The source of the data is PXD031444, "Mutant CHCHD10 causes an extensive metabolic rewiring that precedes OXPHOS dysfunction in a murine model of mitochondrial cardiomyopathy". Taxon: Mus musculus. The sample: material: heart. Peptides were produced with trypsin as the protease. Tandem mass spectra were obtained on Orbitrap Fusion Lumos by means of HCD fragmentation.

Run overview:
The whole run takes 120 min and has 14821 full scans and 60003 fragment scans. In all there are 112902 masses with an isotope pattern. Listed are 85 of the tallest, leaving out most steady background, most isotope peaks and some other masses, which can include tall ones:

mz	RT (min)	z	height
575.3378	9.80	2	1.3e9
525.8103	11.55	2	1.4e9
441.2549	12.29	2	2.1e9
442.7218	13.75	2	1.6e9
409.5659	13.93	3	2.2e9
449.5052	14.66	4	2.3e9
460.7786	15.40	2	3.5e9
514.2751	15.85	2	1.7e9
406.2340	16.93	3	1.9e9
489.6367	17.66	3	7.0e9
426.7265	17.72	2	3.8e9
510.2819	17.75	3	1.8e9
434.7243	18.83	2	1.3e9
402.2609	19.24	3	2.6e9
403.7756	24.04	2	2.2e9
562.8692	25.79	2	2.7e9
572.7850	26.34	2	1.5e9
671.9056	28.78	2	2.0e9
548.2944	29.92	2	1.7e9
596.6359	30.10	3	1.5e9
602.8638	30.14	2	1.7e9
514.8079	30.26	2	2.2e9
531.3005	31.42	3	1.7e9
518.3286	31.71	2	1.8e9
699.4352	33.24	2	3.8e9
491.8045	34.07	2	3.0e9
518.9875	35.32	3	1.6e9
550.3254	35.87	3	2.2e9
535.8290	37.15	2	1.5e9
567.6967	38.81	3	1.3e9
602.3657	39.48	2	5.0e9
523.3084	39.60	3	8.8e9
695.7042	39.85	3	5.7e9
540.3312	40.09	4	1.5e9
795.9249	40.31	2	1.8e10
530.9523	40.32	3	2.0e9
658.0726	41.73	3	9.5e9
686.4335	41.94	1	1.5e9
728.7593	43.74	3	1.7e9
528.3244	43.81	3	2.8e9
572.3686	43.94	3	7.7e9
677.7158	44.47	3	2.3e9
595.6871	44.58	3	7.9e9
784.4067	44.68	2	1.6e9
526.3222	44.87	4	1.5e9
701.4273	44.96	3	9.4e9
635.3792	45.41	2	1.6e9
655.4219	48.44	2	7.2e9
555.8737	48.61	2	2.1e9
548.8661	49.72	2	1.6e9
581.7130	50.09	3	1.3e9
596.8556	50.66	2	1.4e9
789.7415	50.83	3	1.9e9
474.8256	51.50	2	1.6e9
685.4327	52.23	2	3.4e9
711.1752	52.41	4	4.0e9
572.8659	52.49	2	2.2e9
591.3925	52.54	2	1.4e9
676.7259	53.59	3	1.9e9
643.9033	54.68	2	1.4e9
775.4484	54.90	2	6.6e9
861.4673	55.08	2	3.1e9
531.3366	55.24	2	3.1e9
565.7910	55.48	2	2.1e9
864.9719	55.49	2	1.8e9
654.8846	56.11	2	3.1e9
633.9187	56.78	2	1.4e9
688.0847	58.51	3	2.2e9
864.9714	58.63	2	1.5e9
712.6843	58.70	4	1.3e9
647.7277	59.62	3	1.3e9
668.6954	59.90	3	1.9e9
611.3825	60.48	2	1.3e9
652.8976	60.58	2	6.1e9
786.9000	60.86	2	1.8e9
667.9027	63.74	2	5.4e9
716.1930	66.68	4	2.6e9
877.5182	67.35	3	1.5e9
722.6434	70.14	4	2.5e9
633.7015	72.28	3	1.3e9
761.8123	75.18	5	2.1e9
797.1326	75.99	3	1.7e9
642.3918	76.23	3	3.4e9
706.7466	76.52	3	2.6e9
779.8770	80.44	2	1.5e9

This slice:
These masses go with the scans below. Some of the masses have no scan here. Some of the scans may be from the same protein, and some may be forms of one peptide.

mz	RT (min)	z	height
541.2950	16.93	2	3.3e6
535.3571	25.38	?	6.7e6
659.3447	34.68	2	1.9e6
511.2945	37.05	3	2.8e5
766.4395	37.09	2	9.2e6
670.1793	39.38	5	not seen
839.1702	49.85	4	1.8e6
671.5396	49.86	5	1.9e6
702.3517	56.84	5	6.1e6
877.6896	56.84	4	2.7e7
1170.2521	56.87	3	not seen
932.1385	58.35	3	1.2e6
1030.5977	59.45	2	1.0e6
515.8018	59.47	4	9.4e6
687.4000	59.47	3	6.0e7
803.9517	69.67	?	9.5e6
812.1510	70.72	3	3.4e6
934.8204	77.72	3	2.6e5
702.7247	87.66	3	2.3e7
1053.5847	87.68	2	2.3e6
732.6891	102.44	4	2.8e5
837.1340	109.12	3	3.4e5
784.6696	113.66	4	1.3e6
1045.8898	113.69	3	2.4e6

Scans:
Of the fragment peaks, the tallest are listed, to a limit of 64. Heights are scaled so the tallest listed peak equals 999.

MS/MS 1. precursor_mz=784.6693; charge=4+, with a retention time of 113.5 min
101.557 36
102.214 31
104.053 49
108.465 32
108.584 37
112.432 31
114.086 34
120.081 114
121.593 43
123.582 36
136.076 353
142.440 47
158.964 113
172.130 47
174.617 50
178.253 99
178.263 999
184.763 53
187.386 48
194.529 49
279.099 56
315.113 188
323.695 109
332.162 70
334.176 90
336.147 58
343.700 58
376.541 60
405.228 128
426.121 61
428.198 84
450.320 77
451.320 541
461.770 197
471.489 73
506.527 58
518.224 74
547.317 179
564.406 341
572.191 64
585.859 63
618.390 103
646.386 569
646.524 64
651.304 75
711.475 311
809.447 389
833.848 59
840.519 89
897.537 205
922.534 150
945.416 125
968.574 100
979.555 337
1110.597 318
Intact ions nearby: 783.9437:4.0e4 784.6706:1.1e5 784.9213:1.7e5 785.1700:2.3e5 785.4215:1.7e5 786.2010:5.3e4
First choice: [TMTpro]-GQGVYLGMPGC[Carbamidomethyl]LPAYDALAGEFIK[TMTpro], 99%
From: Endoplasmic reticulum resident protein 29 (Erp29, P57759)
Peak annotations:
451.320,y1
564.406,y2
711.475,y3
840.519,y4
897.537,y5
968.574,y6
547.317,b3
646.386,b4
809.447,b5
922.534,b6
979.555,b7
1110.597,b8
618.390,a4
279.099,internal-YD
315.113,internal-PGC[Carbamidomethyl]
332.162,internal-PAY
334.176,internal-YLG
428.198,internal-PGC[Carbamidomethyl]L
518.224,internal-PAYDA
104.053,immonium M
120.081,immonium F
136.076,immonium Y

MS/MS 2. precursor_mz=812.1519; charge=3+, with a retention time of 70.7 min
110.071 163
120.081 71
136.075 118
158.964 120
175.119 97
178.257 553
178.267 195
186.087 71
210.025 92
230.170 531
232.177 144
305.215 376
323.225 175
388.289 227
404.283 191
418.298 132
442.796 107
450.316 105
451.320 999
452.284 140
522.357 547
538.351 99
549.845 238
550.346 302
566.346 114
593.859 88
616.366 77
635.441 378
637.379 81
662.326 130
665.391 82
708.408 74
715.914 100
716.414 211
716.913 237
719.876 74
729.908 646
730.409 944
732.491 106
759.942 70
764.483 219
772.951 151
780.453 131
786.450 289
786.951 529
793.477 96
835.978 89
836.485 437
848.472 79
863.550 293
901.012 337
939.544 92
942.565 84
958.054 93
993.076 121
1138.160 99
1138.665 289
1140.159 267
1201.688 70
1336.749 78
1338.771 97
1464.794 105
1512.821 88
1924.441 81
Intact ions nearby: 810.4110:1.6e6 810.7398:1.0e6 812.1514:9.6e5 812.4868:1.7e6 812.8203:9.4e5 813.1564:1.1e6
First choice: [TMTpro]-FK[TMTpro]VDSSGEIVELAK[TMTpro], 99%
From: MYG1 exonuclease (Myg1, Q9JK81)
Peak annotations:
451.320,y1
522.357,y2
635.441,y3
764.483,y4
863.550,y5
452.284,b1
442.796,b2 2+
549.845,b4 2+
665.391,b7 2+
729.908,b8 2+
786.450,b9 2+
835.978,b10 2+
616.366,y9-H2O 2+
120.081,immonium F
305.215,cleaved tag
550.346,b4 2+ 13C
730.409,b8 2+ 13C
786.951,b9 2+ 13C

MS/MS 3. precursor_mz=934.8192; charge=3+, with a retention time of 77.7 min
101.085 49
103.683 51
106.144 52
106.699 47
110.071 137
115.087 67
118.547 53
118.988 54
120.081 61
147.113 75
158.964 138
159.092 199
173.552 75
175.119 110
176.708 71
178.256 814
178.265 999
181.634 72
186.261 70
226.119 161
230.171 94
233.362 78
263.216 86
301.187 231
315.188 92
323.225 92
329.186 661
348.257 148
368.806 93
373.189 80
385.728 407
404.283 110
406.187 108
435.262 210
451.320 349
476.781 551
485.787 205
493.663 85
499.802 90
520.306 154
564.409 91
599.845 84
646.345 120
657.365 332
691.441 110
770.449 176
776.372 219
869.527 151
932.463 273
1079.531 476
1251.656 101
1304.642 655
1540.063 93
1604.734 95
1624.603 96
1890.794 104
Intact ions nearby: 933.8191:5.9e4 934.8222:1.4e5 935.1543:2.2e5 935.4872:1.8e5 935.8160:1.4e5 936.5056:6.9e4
First choice: [TMTpro]-TNHLVTVEGGWPQFGVGAEIC[Carbamidomethyl]AR, 99%
From: Pyruvate dehydrogenase E1 component subunit beta, mitochondrial (Pdhb, Q9D051)
Peak annotations:
175.119,y1
406.187,y3
776.372,y7
932.463,y9
1079.531,y10
1304.642,y12
520.306,b2
657.365,b3
329.186,b3 2+
770.449,b4
385.728,b4 2+
435.262,b5 2+
485.787,b6 2+
599.845,b8 2+
476.781,b6-H2O 2+
226.119,internal-PQ
373.189,internal-PQF
110.071,immonium H
120.081,immonium F
159.092,immonium W

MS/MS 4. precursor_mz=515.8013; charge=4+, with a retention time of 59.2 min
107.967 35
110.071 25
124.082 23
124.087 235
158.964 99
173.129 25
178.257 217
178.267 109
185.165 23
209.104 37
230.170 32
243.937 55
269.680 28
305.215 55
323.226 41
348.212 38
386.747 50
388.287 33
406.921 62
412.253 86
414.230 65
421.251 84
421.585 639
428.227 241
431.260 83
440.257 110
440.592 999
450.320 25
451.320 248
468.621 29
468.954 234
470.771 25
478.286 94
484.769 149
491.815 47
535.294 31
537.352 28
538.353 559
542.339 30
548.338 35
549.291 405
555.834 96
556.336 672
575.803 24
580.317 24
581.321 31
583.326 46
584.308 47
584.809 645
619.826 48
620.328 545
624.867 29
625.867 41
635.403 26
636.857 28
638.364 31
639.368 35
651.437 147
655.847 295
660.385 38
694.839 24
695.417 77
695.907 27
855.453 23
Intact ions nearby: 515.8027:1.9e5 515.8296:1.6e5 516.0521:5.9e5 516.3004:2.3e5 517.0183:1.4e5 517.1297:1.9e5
First choice: [TMTpro]-PVGHC[Carbamidomethyl]LEAAAVLSK[TMTpro], 99%
From: Pyruvate dehydrogenase E1 component subunit beta, mitochondrial (Pdhb, Q9D051)
Peak annotations:
451.320,y1
538.353,y2
269.680,y2 2+
651.437,y3
695.417,b4
348.212,b4 2+
855.453,b5
428.227,b5 2+
484.769,b6 2+
549.291,b7 2+
584.809,b8 2+
620.328,b9 2+
655.847,b10 2+
575.803,b8-H2O 2+
110.071,immonium H
305.215,cleaved tag

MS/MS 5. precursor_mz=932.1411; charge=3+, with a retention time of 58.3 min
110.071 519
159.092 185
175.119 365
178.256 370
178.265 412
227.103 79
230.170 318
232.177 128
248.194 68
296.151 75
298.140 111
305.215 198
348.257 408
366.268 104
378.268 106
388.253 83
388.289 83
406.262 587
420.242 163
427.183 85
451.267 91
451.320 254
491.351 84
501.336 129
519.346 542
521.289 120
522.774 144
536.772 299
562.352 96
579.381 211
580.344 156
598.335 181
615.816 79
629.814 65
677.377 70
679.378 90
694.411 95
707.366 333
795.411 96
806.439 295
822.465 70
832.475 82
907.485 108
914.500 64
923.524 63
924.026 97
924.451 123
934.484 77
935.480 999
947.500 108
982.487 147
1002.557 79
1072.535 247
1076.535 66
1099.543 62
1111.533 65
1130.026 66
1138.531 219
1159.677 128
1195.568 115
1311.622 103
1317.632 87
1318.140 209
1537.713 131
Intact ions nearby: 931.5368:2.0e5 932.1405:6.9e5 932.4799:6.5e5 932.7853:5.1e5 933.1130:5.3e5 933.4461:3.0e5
First choice: [TMTpro]-TLPSEDEEGEEDK[TMTpro]EFYLR, 99%
From: Nesprin-1 (Syne1, Q6ZWR6)
Peak annotations:
175.119,y1
451.267,y3
598.335,y4
1159.677,y6
580.344,y6 2+
795.411,y10 2+
924.451,y12 2+
1138.531,y16 2+
406.262,b1
519.346,b2
832.475,b5
947.500,b6
1076.535,b7
1130.026,y16-NH3 2+
501.336,b2-H2O
378.268,a1
491.351,a2
677.377,internal-EDK[TMTpro]
305.215,cleaved tag
Likely co-fragmented peptide: [TMTpro]-DTWVEHWPEAEEC[Carbamidomethyl]QDQK[TMTpro]/3 at m/z 932.45, with y1 451.320, b2 521.289, y2 579.381, y3 694.411, b3 707.366, b4 806.439, y4 822.465, b5 935.480, b6 1072.535, y6 1111.533, y8 1311.622, y10 1537.713

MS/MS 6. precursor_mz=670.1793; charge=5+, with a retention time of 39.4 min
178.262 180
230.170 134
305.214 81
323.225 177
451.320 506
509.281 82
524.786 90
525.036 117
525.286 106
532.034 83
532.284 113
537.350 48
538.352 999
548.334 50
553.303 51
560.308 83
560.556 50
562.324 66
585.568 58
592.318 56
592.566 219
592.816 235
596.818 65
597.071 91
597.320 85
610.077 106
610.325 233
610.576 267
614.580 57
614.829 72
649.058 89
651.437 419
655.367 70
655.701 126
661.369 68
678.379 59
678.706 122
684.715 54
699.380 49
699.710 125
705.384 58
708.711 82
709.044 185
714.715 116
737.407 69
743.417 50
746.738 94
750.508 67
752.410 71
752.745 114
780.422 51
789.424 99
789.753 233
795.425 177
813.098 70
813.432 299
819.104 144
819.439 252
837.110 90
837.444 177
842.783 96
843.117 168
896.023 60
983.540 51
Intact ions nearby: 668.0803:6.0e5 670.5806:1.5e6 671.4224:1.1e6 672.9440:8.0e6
Relative to scan 4, this peptide measures about 1286.68 Da heavier. Recurring here: that scan's y1, y2 and y3.
First choice: [TMTpro]-QGTHITVVAHSRPVGHC[Carbamidomethyl]LEAAAVLSK[TMTpro], 90%
From: Pyruvate dehydrogenase E1 component subunit beta, mitochondrial (Pdhb, Q9D051)
Peak annotations:
451.320,y1
538.352,y2
651.437,y3
750.508,y4
661.369,b16 3+
714.715,b17 3+
752.410,b18 3+
795.425,b19 3+
819.104,b20 3+
842.783,b21 3+
562.324,b8-NH3 2+
305.214,cleaved tag
752.745,b18 3+ 13C
819.439,b20 3+ 13C
843.117,b21 3+ 13C

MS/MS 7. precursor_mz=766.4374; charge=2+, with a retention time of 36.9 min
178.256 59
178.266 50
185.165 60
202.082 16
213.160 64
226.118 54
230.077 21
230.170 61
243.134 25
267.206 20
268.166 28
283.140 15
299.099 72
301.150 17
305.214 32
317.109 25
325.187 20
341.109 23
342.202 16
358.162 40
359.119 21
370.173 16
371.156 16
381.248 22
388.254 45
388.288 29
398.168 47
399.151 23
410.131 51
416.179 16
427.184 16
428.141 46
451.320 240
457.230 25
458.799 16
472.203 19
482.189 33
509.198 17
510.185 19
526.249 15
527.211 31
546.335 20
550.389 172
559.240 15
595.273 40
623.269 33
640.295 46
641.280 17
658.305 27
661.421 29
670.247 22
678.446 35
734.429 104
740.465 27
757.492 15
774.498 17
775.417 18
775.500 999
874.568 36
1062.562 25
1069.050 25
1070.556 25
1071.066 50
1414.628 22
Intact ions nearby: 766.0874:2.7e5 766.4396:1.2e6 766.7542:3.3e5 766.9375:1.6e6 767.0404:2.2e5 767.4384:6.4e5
First choice: VLEDNSVPQVK[TMTpro], 99%
From: Pyruvate dehydrogenase E1 component subunit beta, mitochondrial (Pdhb, Q9D051)
Peak annotations:
451.320,y1
550.389,y2
678.446,y3
775.500,y4
874.568,y5
213.160,b2
342.202,b3
457.230,b4
658.305,b6
661.421,y3-NH3
757.492,y4-H2O
640.295,b6-H2O
641.280,b6-NH3
185.165,a2
202.082,internal-NS
226.118,internal-PQ
230.077,internal-DN
243.134,internal-LE
283.140,internal-NSV-H2O
299.099,internal-DNS-H2O
301.150,internal-NSV
317.109,internal-DNS
325.187,internal-VPQ
341.109,internal-EDN-H2O
358.162,internal-LED
359.119,internal-EDN
416.179,internal-DNSV
472.203,internal-LEDN
305.214,cleaved tag

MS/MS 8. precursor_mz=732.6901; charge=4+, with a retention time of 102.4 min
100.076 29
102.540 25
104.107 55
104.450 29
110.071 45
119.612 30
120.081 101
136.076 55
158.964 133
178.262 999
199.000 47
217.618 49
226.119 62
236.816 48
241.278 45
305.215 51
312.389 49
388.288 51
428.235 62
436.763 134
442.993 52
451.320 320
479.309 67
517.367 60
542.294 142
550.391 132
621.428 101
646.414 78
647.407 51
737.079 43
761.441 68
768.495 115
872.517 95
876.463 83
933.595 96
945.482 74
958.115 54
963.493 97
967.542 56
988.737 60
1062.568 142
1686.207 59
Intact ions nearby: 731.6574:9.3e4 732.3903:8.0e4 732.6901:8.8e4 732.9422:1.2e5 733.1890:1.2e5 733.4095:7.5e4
First choice: [TMTpro]-VLEDN[Deamidated]SVPQVK[TMTpro]DIIFAVK[TMTpro], 99%
From: Pyruvate dehydrogenase E1 component subunit beta, mitochondrial (Pdhb, Q9D051)
Peak annotations:
451.320,y1
550.391,y2
621.428,y3
768.495,y4
933.595,y11 2+
517.367,b2
646.414,b3
761.441,b4
876.463,b5
963.493,b6
1062.568,b7
967.542,b12 2+
945.482,b6-H2O
647.407,internal-VK[TMTpro]D
872.517,internal-PQVK[TMTpro]D
120.081,immonium F
305.215,cleaved tag

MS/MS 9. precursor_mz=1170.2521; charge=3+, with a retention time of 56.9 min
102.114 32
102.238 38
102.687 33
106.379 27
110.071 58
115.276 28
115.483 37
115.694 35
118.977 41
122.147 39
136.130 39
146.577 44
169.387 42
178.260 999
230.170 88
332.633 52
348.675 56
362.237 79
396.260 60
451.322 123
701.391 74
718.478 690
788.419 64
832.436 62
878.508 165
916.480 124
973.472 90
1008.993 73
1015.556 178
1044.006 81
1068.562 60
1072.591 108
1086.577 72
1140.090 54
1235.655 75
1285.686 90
First choice: [TMTpro]-GPNGASAGVAAQHSQC[Carbamidomethyl]FAAWYGHC[Carbamidomethyl]PGLK[TMTpro] at M+1, 90%
From: Pyruvate dehydrogenase E1 component subunit beta, mitochondrial (Pdhb, Q9D051)
Peak annotations:
451.322,y1
718.478,y4
878.508,y5
1072.591,y7
1235.655,y8
362.237,b1
701.391,b5
788.419,b6
916.480,b8
1015.556,b9
1086.577,b10
1285.686,b12
1044.006,b19 2+
110.071,immonium H

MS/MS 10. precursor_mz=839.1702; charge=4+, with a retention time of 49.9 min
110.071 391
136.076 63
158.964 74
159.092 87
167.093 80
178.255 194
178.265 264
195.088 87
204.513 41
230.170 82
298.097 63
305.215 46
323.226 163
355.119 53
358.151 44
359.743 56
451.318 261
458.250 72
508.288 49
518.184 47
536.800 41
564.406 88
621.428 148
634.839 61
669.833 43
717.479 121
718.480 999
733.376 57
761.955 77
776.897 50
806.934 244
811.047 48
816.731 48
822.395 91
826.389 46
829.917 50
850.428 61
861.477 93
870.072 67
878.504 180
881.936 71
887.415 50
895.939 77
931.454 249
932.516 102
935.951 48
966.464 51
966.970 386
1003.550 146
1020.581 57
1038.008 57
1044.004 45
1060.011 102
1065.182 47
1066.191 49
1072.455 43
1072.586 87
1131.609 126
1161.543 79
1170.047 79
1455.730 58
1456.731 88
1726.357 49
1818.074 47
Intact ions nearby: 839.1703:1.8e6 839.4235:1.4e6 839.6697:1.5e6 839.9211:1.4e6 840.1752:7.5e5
First choice: [TMTpro]-NGASAGVAAQHSQC[Carbamidomethyl]FAAWYGHC[Carbamidomethyl]PGLK[TMTpro], 99%
From: Pyruvate dehydrogenase E1 component subunit beta, mitochondrial (Pdhb, Q9D051)
Peak annotations:
451.318,y1
564.406,y2
621.428,y3
718.480,y4
359.743,y4 2+
878.504,y5
508.288,y6 2+
1072.586,y7
536.800,y7 2+
935.951,y13 2+
861.477,b7
932.516,b8
1003.550,b9
1131.609,b10
634.839,b11 2+
822.395,b14 2+
895.939,b15 2+
931.454,b16 2+
966.970,b17 2+
1060.011,b18 2+
1170.047,b20 2+
669.833,b12-NH3 2+
733.376,b13-H2O 2+
887.415,b15-NH3 2+
1161.543,b20-NH3 2+
167.093,internal-GH-CO
195.088,internal-GH
298.097,internal-HC[Carbamidomethyl]
355.119,internal-GHC[Carbamidomethyl]
358.151,internal-YGH
518.184,internal-YGHC[Carbamidomethyl]
110.071,immonium H
136.076,immonium Y
159.092,immonium W
305.215,cleaved tag

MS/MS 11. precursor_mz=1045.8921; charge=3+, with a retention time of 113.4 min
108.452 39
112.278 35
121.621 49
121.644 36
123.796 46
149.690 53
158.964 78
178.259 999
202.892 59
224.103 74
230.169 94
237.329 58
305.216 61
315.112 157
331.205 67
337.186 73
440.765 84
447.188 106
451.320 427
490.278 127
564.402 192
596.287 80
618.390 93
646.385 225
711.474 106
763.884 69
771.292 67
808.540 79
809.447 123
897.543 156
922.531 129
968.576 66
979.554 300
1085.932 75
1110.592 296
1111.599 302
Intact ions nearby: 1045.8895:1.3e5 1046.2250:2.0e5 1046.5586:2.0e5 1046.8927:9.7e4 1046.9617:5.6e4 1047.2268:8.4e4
Same neutral mass as scan 1, in a different charge state and at about the same time. Recurring here: scan 1's b6, b7, b8, y1, y2, y3, y5 and y6.
First choice: [TMTpro]-GQGVYLGMPGC[Carbamidomethyl]LPAYDALAGEFIK[TMTpro], 90%
From: Endoplasmic reticulum resident protein 29 (Erp29, P57759)
Peak annotations:
451.320,y1
564.402,y2
711.474,y3
897.543,y5
968.576,y6
646.385,b4
809.447,b5
922.531,b6
979.554,b7
1110.592,b8
618.390,a4
315.112,internal-PGC[Carbamidomethyl]
447.188,internal-PAYD
596.287,internal-PGC[Carbamidomethyl]LPA
305.216,cleaved tag
1111.599,b8 13C

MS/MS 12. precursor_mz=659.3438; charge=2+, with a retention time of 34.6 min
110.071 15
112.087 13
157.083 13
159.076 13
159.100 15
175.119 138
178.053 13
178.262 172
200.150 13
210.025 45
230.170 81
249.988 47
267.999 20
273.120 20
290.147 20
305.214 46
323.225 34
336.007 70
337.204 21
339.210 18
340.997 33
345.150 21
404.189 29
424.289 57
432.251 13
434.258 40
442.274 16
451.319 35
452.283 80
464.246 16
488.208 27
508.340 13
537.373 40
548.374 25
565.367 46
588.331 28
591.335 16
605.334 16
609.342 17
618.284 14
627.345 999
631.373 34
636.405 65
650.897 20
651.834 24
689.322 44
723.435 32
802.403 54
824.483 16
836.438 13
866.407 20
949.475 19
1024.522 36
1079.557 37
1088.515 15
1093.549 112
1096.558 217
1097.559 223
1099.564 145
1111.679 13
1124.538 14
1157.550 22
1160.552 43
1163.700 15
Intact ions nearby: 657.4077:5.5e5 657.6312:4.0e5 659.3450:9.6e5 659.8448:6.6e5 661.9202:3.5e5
First choice: [TMTpro]-FIASTGM[Oxidation]DR, 90%
From: Pre-mRNA-processing factor 19 (Prpf19, Q99KP6)
Peak annotations:
175.119,y1
290.147,y2
866.407,y8
452.283,b1
565.367,b2
636.405,b3
723.435,b4
824.483,b5
273.120,y2-NH3
618.284,y6-CH4SO
689.322,y7-CH4SO
802.403,y8-CH4SO
424.289,a1
537.373,a2
627.345,parent-CH4SO 2+
112.087,immonium R-NH3
305.214,cleaved tag

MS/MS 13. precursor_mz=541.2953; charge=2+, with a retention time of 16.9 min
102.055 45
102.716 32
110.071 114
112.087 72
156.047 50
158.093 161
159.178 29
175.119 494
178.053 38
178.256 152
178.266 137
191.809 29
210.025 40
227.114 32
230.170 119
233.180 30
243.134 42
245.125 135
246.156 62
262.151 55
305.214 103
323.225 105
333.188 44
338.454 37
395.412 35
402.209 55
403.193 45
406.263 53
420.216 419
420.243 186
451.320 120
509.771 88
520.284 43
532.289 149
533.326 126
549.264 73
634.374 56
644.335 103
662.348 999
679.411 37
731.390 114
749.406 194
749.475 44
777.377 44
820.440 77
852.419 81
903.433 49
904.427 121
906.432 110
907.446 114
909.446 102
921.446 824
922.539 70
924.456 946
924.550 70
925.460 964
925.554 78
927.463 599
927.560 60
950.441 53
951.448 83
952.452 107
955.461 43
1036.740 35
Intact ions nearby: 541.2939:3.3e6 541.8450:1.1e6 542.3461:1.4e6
First choice: [TMTpro]-DLESASR, 99%
From: Nesprin-1 (Syne1, Q6ZWR6)
Peak annotations:
175.119,y1
262.151,y2
333.188,y3
549.264,y5
662.348,y6
420.243,b1
533.326,b2
749.406,b4
820.440,b5
158.093,y1-NH3
245.125,y2-NH3
402.209,y4-H2O
403.193,y4-NH3
644.335,y6-H2O
731.390,b4-H2O
634.374,a3
532.289,parent-H2O 2+
102.055,immonium E
112.087,immonium R-NH3
305.214,cleaved tag

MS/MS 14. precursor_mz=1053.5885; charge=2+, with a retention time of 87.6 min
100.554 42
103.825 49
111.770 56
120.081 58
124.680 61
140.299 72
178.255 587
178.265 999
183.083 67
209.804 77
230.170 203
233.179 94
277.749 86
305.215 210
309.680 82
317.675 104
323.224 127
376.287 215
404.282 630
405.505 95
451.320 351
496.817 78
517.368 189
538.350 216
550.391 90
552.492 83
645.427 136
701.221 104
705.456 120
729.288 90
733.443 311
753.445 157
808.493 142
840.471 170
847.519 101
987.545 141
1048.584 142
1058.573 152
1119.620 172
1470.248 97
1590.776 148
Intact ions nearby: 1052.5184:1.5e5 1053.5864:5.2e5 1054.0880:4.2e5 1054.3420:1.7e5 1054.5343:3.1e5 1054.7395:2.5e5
First choice: [TMTpro]-VISELSDAFSSQSK[TMTpro], 99%
From: Sorbin and SH3 domain containing 1 (Sorbs1, A0A668KL65)
Peak annotations:
451.320,y1
538.350,y2
753.445,y4
840.471,y5
987.545,y6
1058.573,y7
404.282,b1
517.368,b2
733.443,b4
1048.584,b7
1119.620,b8
376.287,a1
120.081,immonium F
305.215,cleaved tag

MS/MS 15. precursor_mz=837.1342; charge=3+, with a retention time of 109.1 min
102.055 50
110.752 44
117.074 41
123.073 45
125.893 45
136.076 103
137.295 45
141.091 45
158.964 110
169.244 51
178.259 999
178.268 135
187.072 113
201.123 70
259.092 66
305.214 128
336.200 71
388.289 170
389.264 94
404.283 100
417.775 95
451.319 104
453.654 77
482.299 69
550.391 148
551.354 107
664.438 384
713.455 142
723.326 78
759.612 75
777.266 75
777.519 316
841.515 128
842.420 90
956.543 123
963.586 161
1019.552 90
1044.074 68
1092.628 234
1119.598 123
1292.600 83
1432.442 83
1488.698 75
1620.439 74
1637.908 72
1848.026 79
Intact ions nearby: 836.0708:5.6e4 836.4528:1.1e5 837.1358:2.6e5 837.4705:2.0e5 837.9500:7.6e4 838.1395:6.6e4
First choice: [TMTpro]-VFLLGEEVAQYDGAYK[TMTpro]V, 99%
From: Pyruvate dehydrogenase E1 component subunit beta, mitochondrial (Pdhb, Q9D051)
Peak annotations:
550.391,y2
713.455,y3
841.515,y5
956.543,y6
1119.598,y7
404.283,b1
551.354,b2
664.438,b3
777.519,b4
963.586,b6
1092.628,b7
102.055,immonium E
136.076,immonium Y
305.214,cleaved tag

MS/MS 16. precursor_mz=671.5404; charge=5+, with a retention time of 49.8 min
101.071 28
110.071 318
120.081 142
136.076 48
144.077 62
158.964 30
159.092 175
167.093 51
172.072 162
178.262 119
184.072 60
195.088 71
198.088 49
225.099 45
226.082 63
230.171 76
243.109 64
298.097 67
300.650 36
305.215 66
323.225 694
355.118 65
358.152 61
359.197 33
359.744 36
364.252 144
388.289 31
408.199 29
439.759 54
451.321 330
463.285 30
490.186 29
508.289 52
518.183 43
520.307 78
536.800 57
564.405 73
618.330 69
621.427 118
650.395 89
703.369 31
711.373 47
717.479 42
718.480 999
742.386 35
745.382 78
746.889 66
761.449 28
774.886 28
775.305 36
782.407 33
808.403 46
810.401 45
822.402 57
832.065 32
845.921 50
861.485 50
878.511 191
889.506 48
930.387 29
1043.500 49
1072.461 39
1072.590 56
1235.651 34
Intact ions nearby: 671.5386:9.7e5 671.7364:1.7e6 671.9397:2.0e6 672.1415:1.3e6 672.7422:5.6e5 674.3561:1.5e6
The same neutral mass as scan 10, in a different charge state and at about the same time. Shared peaks include that scan's y2, y3, y4, y4 2+, y5, y6 2+, y7 and y7 2+.
First choice: [TMTpro]-NGASAGVAAQHSQC[Carbamidomethyl]FAAWYGHC[Carbamidomethyl]PGLK[TMTpro], 99%
From: Pyruvate dehydrogenase E1 component subunit beta, mitochondrial (Pdhb, Q9D051)
Peak annotations:
451.321,y1
564.405,y2
621.427,y3
718.480,y4
359.744,y4 2+
878.511,y5
439.759,y5 2+
508.289,y6 2+
1072.590,y7
536.800,y7 2+
1235.651,y8
618.330,y8 2+
711.373,y9 2+
746.889,y10 2+
782.407,y11 2+
1043.500,y15 2+
861.485,b7
742.386,b13 2+
822.402,b14 2+
745.382,b6-NH3
167.093,internal-GH-CO
195.088,internal-GH
225.099,internal-HS
298.097,internal-HC[Carbamidomethyl]
355.118,internal-GHC[Carbamidomethyl]
358.152,internal-YGH
408.199,internal-AAQH
518.183,internal-YGHC[Carbamidomethyl]
101.071,immonium Q
110.071,immonium H
120.081,immonium F
136.076,immonium Y
159.092,immonium W
305.215,cleaved tag

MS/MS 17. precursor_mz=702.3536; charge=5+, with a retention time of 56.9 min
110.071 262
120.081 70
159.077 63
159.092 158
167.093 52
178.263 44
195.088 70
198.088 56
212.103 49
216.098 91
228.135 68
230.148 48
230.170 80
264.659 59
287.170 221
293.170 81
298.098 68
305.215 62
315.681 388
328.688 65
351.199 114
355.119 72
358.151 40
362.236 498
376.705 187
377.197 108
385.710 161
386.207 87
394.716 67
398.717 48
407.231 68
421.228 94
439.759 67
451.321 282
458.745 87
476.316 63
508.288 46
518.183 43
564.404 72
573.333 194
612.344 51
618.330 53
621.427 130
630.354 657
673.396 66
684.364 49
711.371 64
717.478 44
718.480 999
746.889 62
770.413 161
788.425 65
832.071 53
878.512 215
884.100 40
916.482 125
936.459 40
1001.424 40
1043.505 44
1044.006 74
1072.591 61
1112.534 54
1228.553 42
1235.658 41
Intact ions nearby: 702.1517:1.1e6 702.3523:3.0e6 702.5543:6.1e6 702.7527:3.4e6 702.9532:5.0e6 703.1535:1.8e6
Compared with scan 16, the neutral mass is about 154.07 Da heavier. The peaks in common include scan 16's y5 2+, y6 2+, y7, y8, y8 2+, y9 2+, y10 2+ and y15 2+.
First choice: [TMTpro]-GPNGASAGVAAQHSQC[Carbamidomethyl]FAAWYGHC[Carbamidomethyl]PGLK[TMTpro], 99%
From: Pyruvate dehydrogenase E1 component subunit beta, mitochondrial (Pdhb, Q9D051)
Peak annotations:
451.321,y1
564.404,y2
621.427,y3
718.480,y4
878.512,y5
439.759,y5 2+
508.288,y6 2+
1072.591,y7
1235.658,y8
618.330,y8 2+
711.371,y9 2+
746.889,y10 2+
1043.505,y15 2+
936.459,y23 3+
362.236,b1
573.333,b3
630.354,b4
788.425,b6
916.482,b8
1044.006,b19 2+
612.344,b4-H2O
684.364,b5-NH3
770.413,b6-H2O
159.077,internal-AS
167.093,internal-GH-CO
195.088,internal-GH
198.088,internal-SQ-H2O
212.103,internal-PN
216.098,internal-SQ
228.135,internal-AGV
298.098,internal-HC[Carbamidomethyl]
355.119,internal-GHC[Carbamidomethyl]
358.151,internal-YGH
518.183,internal-YGHC[Carbamidomethyl]
110.071,immonium H
120.081,immonium F
159.092,immonium W
305.215,cleaved tag

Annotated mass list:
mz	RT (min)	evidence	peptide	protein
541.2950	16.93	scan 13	[TMTpro]-DLESASR	Syne1
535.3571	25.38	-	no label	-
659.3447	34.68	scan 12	[TMTpro]-FIASTGM[Oxidation]DR	Prpf19
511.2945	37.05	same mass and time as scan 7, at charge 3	VLEDNSVPQVK[TMTpro]	Pdhb
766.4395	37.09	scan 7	VLEDNSVPQVK[TMTpro]	Pdhb
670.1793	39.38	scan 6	[TMTpro]-QGTHITVVAHSRPVGHC[Carbamidomethyl]LEAAAVLSK[TMTpro]	Pdhb
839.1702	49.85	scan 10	[TMTpro]-NGASAGVAAQHSQC[Carbamidomethyl]FAAWYGHC[Carbamidomethyl]PGLK[TMTpro]	Pdhb
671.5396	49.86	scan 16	[TMTpro]-NGASAGVAAQHSQC[Carbamidomethyl]FAAWYGHC[Carbamidomethyl]PGLK[TMTpro]	Pdhb
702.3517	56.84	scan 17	[TMTpro]-GPNGASAGVAAQHSQC[Carbamidomethyl]FAAWYGHC[Carbamidomethyl]PGLK[TMTpro]	Pdhb
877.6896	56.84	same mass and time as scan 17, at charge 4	[TMTpro]-GPNGASAGVAAQHSQC[Carbamidomethyl]FAAWYGHC[Carbamidomethyl]PGLK[TMTpro]	Pdhb
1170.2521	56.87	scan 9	[TMTpro]-GPNGASAGVAAQHSQC[Carbamidomethyl]FAAWYGHC[Carbamidomethyl]PGLK[TMTpro] at M+1	Pdhb
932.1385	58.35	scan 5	[TMTpro]-TLPSEDEEGEEDK[TMTpro]EFYLR	Syne1
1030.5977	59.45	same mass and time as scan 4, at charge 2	[TMTpro]-PVGHC[Carbamidomethyl]LEAAAVLSK[TMTpro]	Pdhb
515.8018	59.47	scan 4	[TMTpro]-PVGHC[Carbamidomethyl]LEAAAVLSK[TMTpro]	Pdhb
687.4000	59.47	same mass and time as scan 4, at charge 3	[TMTpro]-PVGHC[Carbamidomethyl]LEAAAVLSK[TMTpro]	Pdhb
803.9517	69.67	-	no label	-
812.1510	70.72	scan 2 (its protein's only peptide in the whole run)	[TMTpro]-FK[TMTpro]VDSSGEIVELAK[TMTpro]	Myg1 (rests on one peptide)
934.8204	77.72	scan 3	[TMTpro]-TNHLVTVEGGWPQFGVGAEIC[Carbamidomethyl]AR	Pdhb
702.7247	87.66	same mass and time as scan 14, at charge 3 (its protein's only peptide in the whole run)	[TMTpro]-VISELSDAFSSQSK[TMTpro]	Sorbs1 (rests on one peptide)
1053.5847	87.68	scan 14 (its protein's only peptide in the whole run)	[TMTpro]-VISELSDAFSSQSK[TMTpro]	Sorbs1 (rests on one peptide)
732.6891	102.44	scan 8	[TMTpro]-VLEDN[Deamidated]SVPQVK[TMTpro]DIIFAVK[TMTpro]	Pdhb
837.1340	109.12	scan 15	[TMTpro]-VFLLGEEVAQYDGAYK[TMTpro]V	Pdhb
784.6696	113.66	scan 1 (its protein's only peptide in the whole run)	[TMTpro]-GQGVYLGMPGC[Carbamidomethyl]LPAYDALAGEFIK[TMTpro]	Erp29 (rests on one peptide)
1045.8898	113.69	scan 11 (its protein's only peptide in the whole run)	[TMTpro]-GQGVYLGMPGC[Carbamidomethyl]LPAYDALAGEFIK[TMTpro]	Erp29 (rests on one peptide)

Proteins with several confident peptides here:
- Scans 3, 4, 6, 7, 8, 9, 10, 15, 16 and 17: 8 peptides of Pyruvate dehydrogenase E1 component subunit beta, mitochondrial (Pdhb, Q9D051). These scans cover residues 53-69, 146-173, 233-258, 286-308 and 337-354 of its 359 residues.
- Scans 5 and 13: 2 peptides of Nesprin-1 (Syne1, Q6ZWR6). These scans cover residues 8298-8322 of its 8799 residues.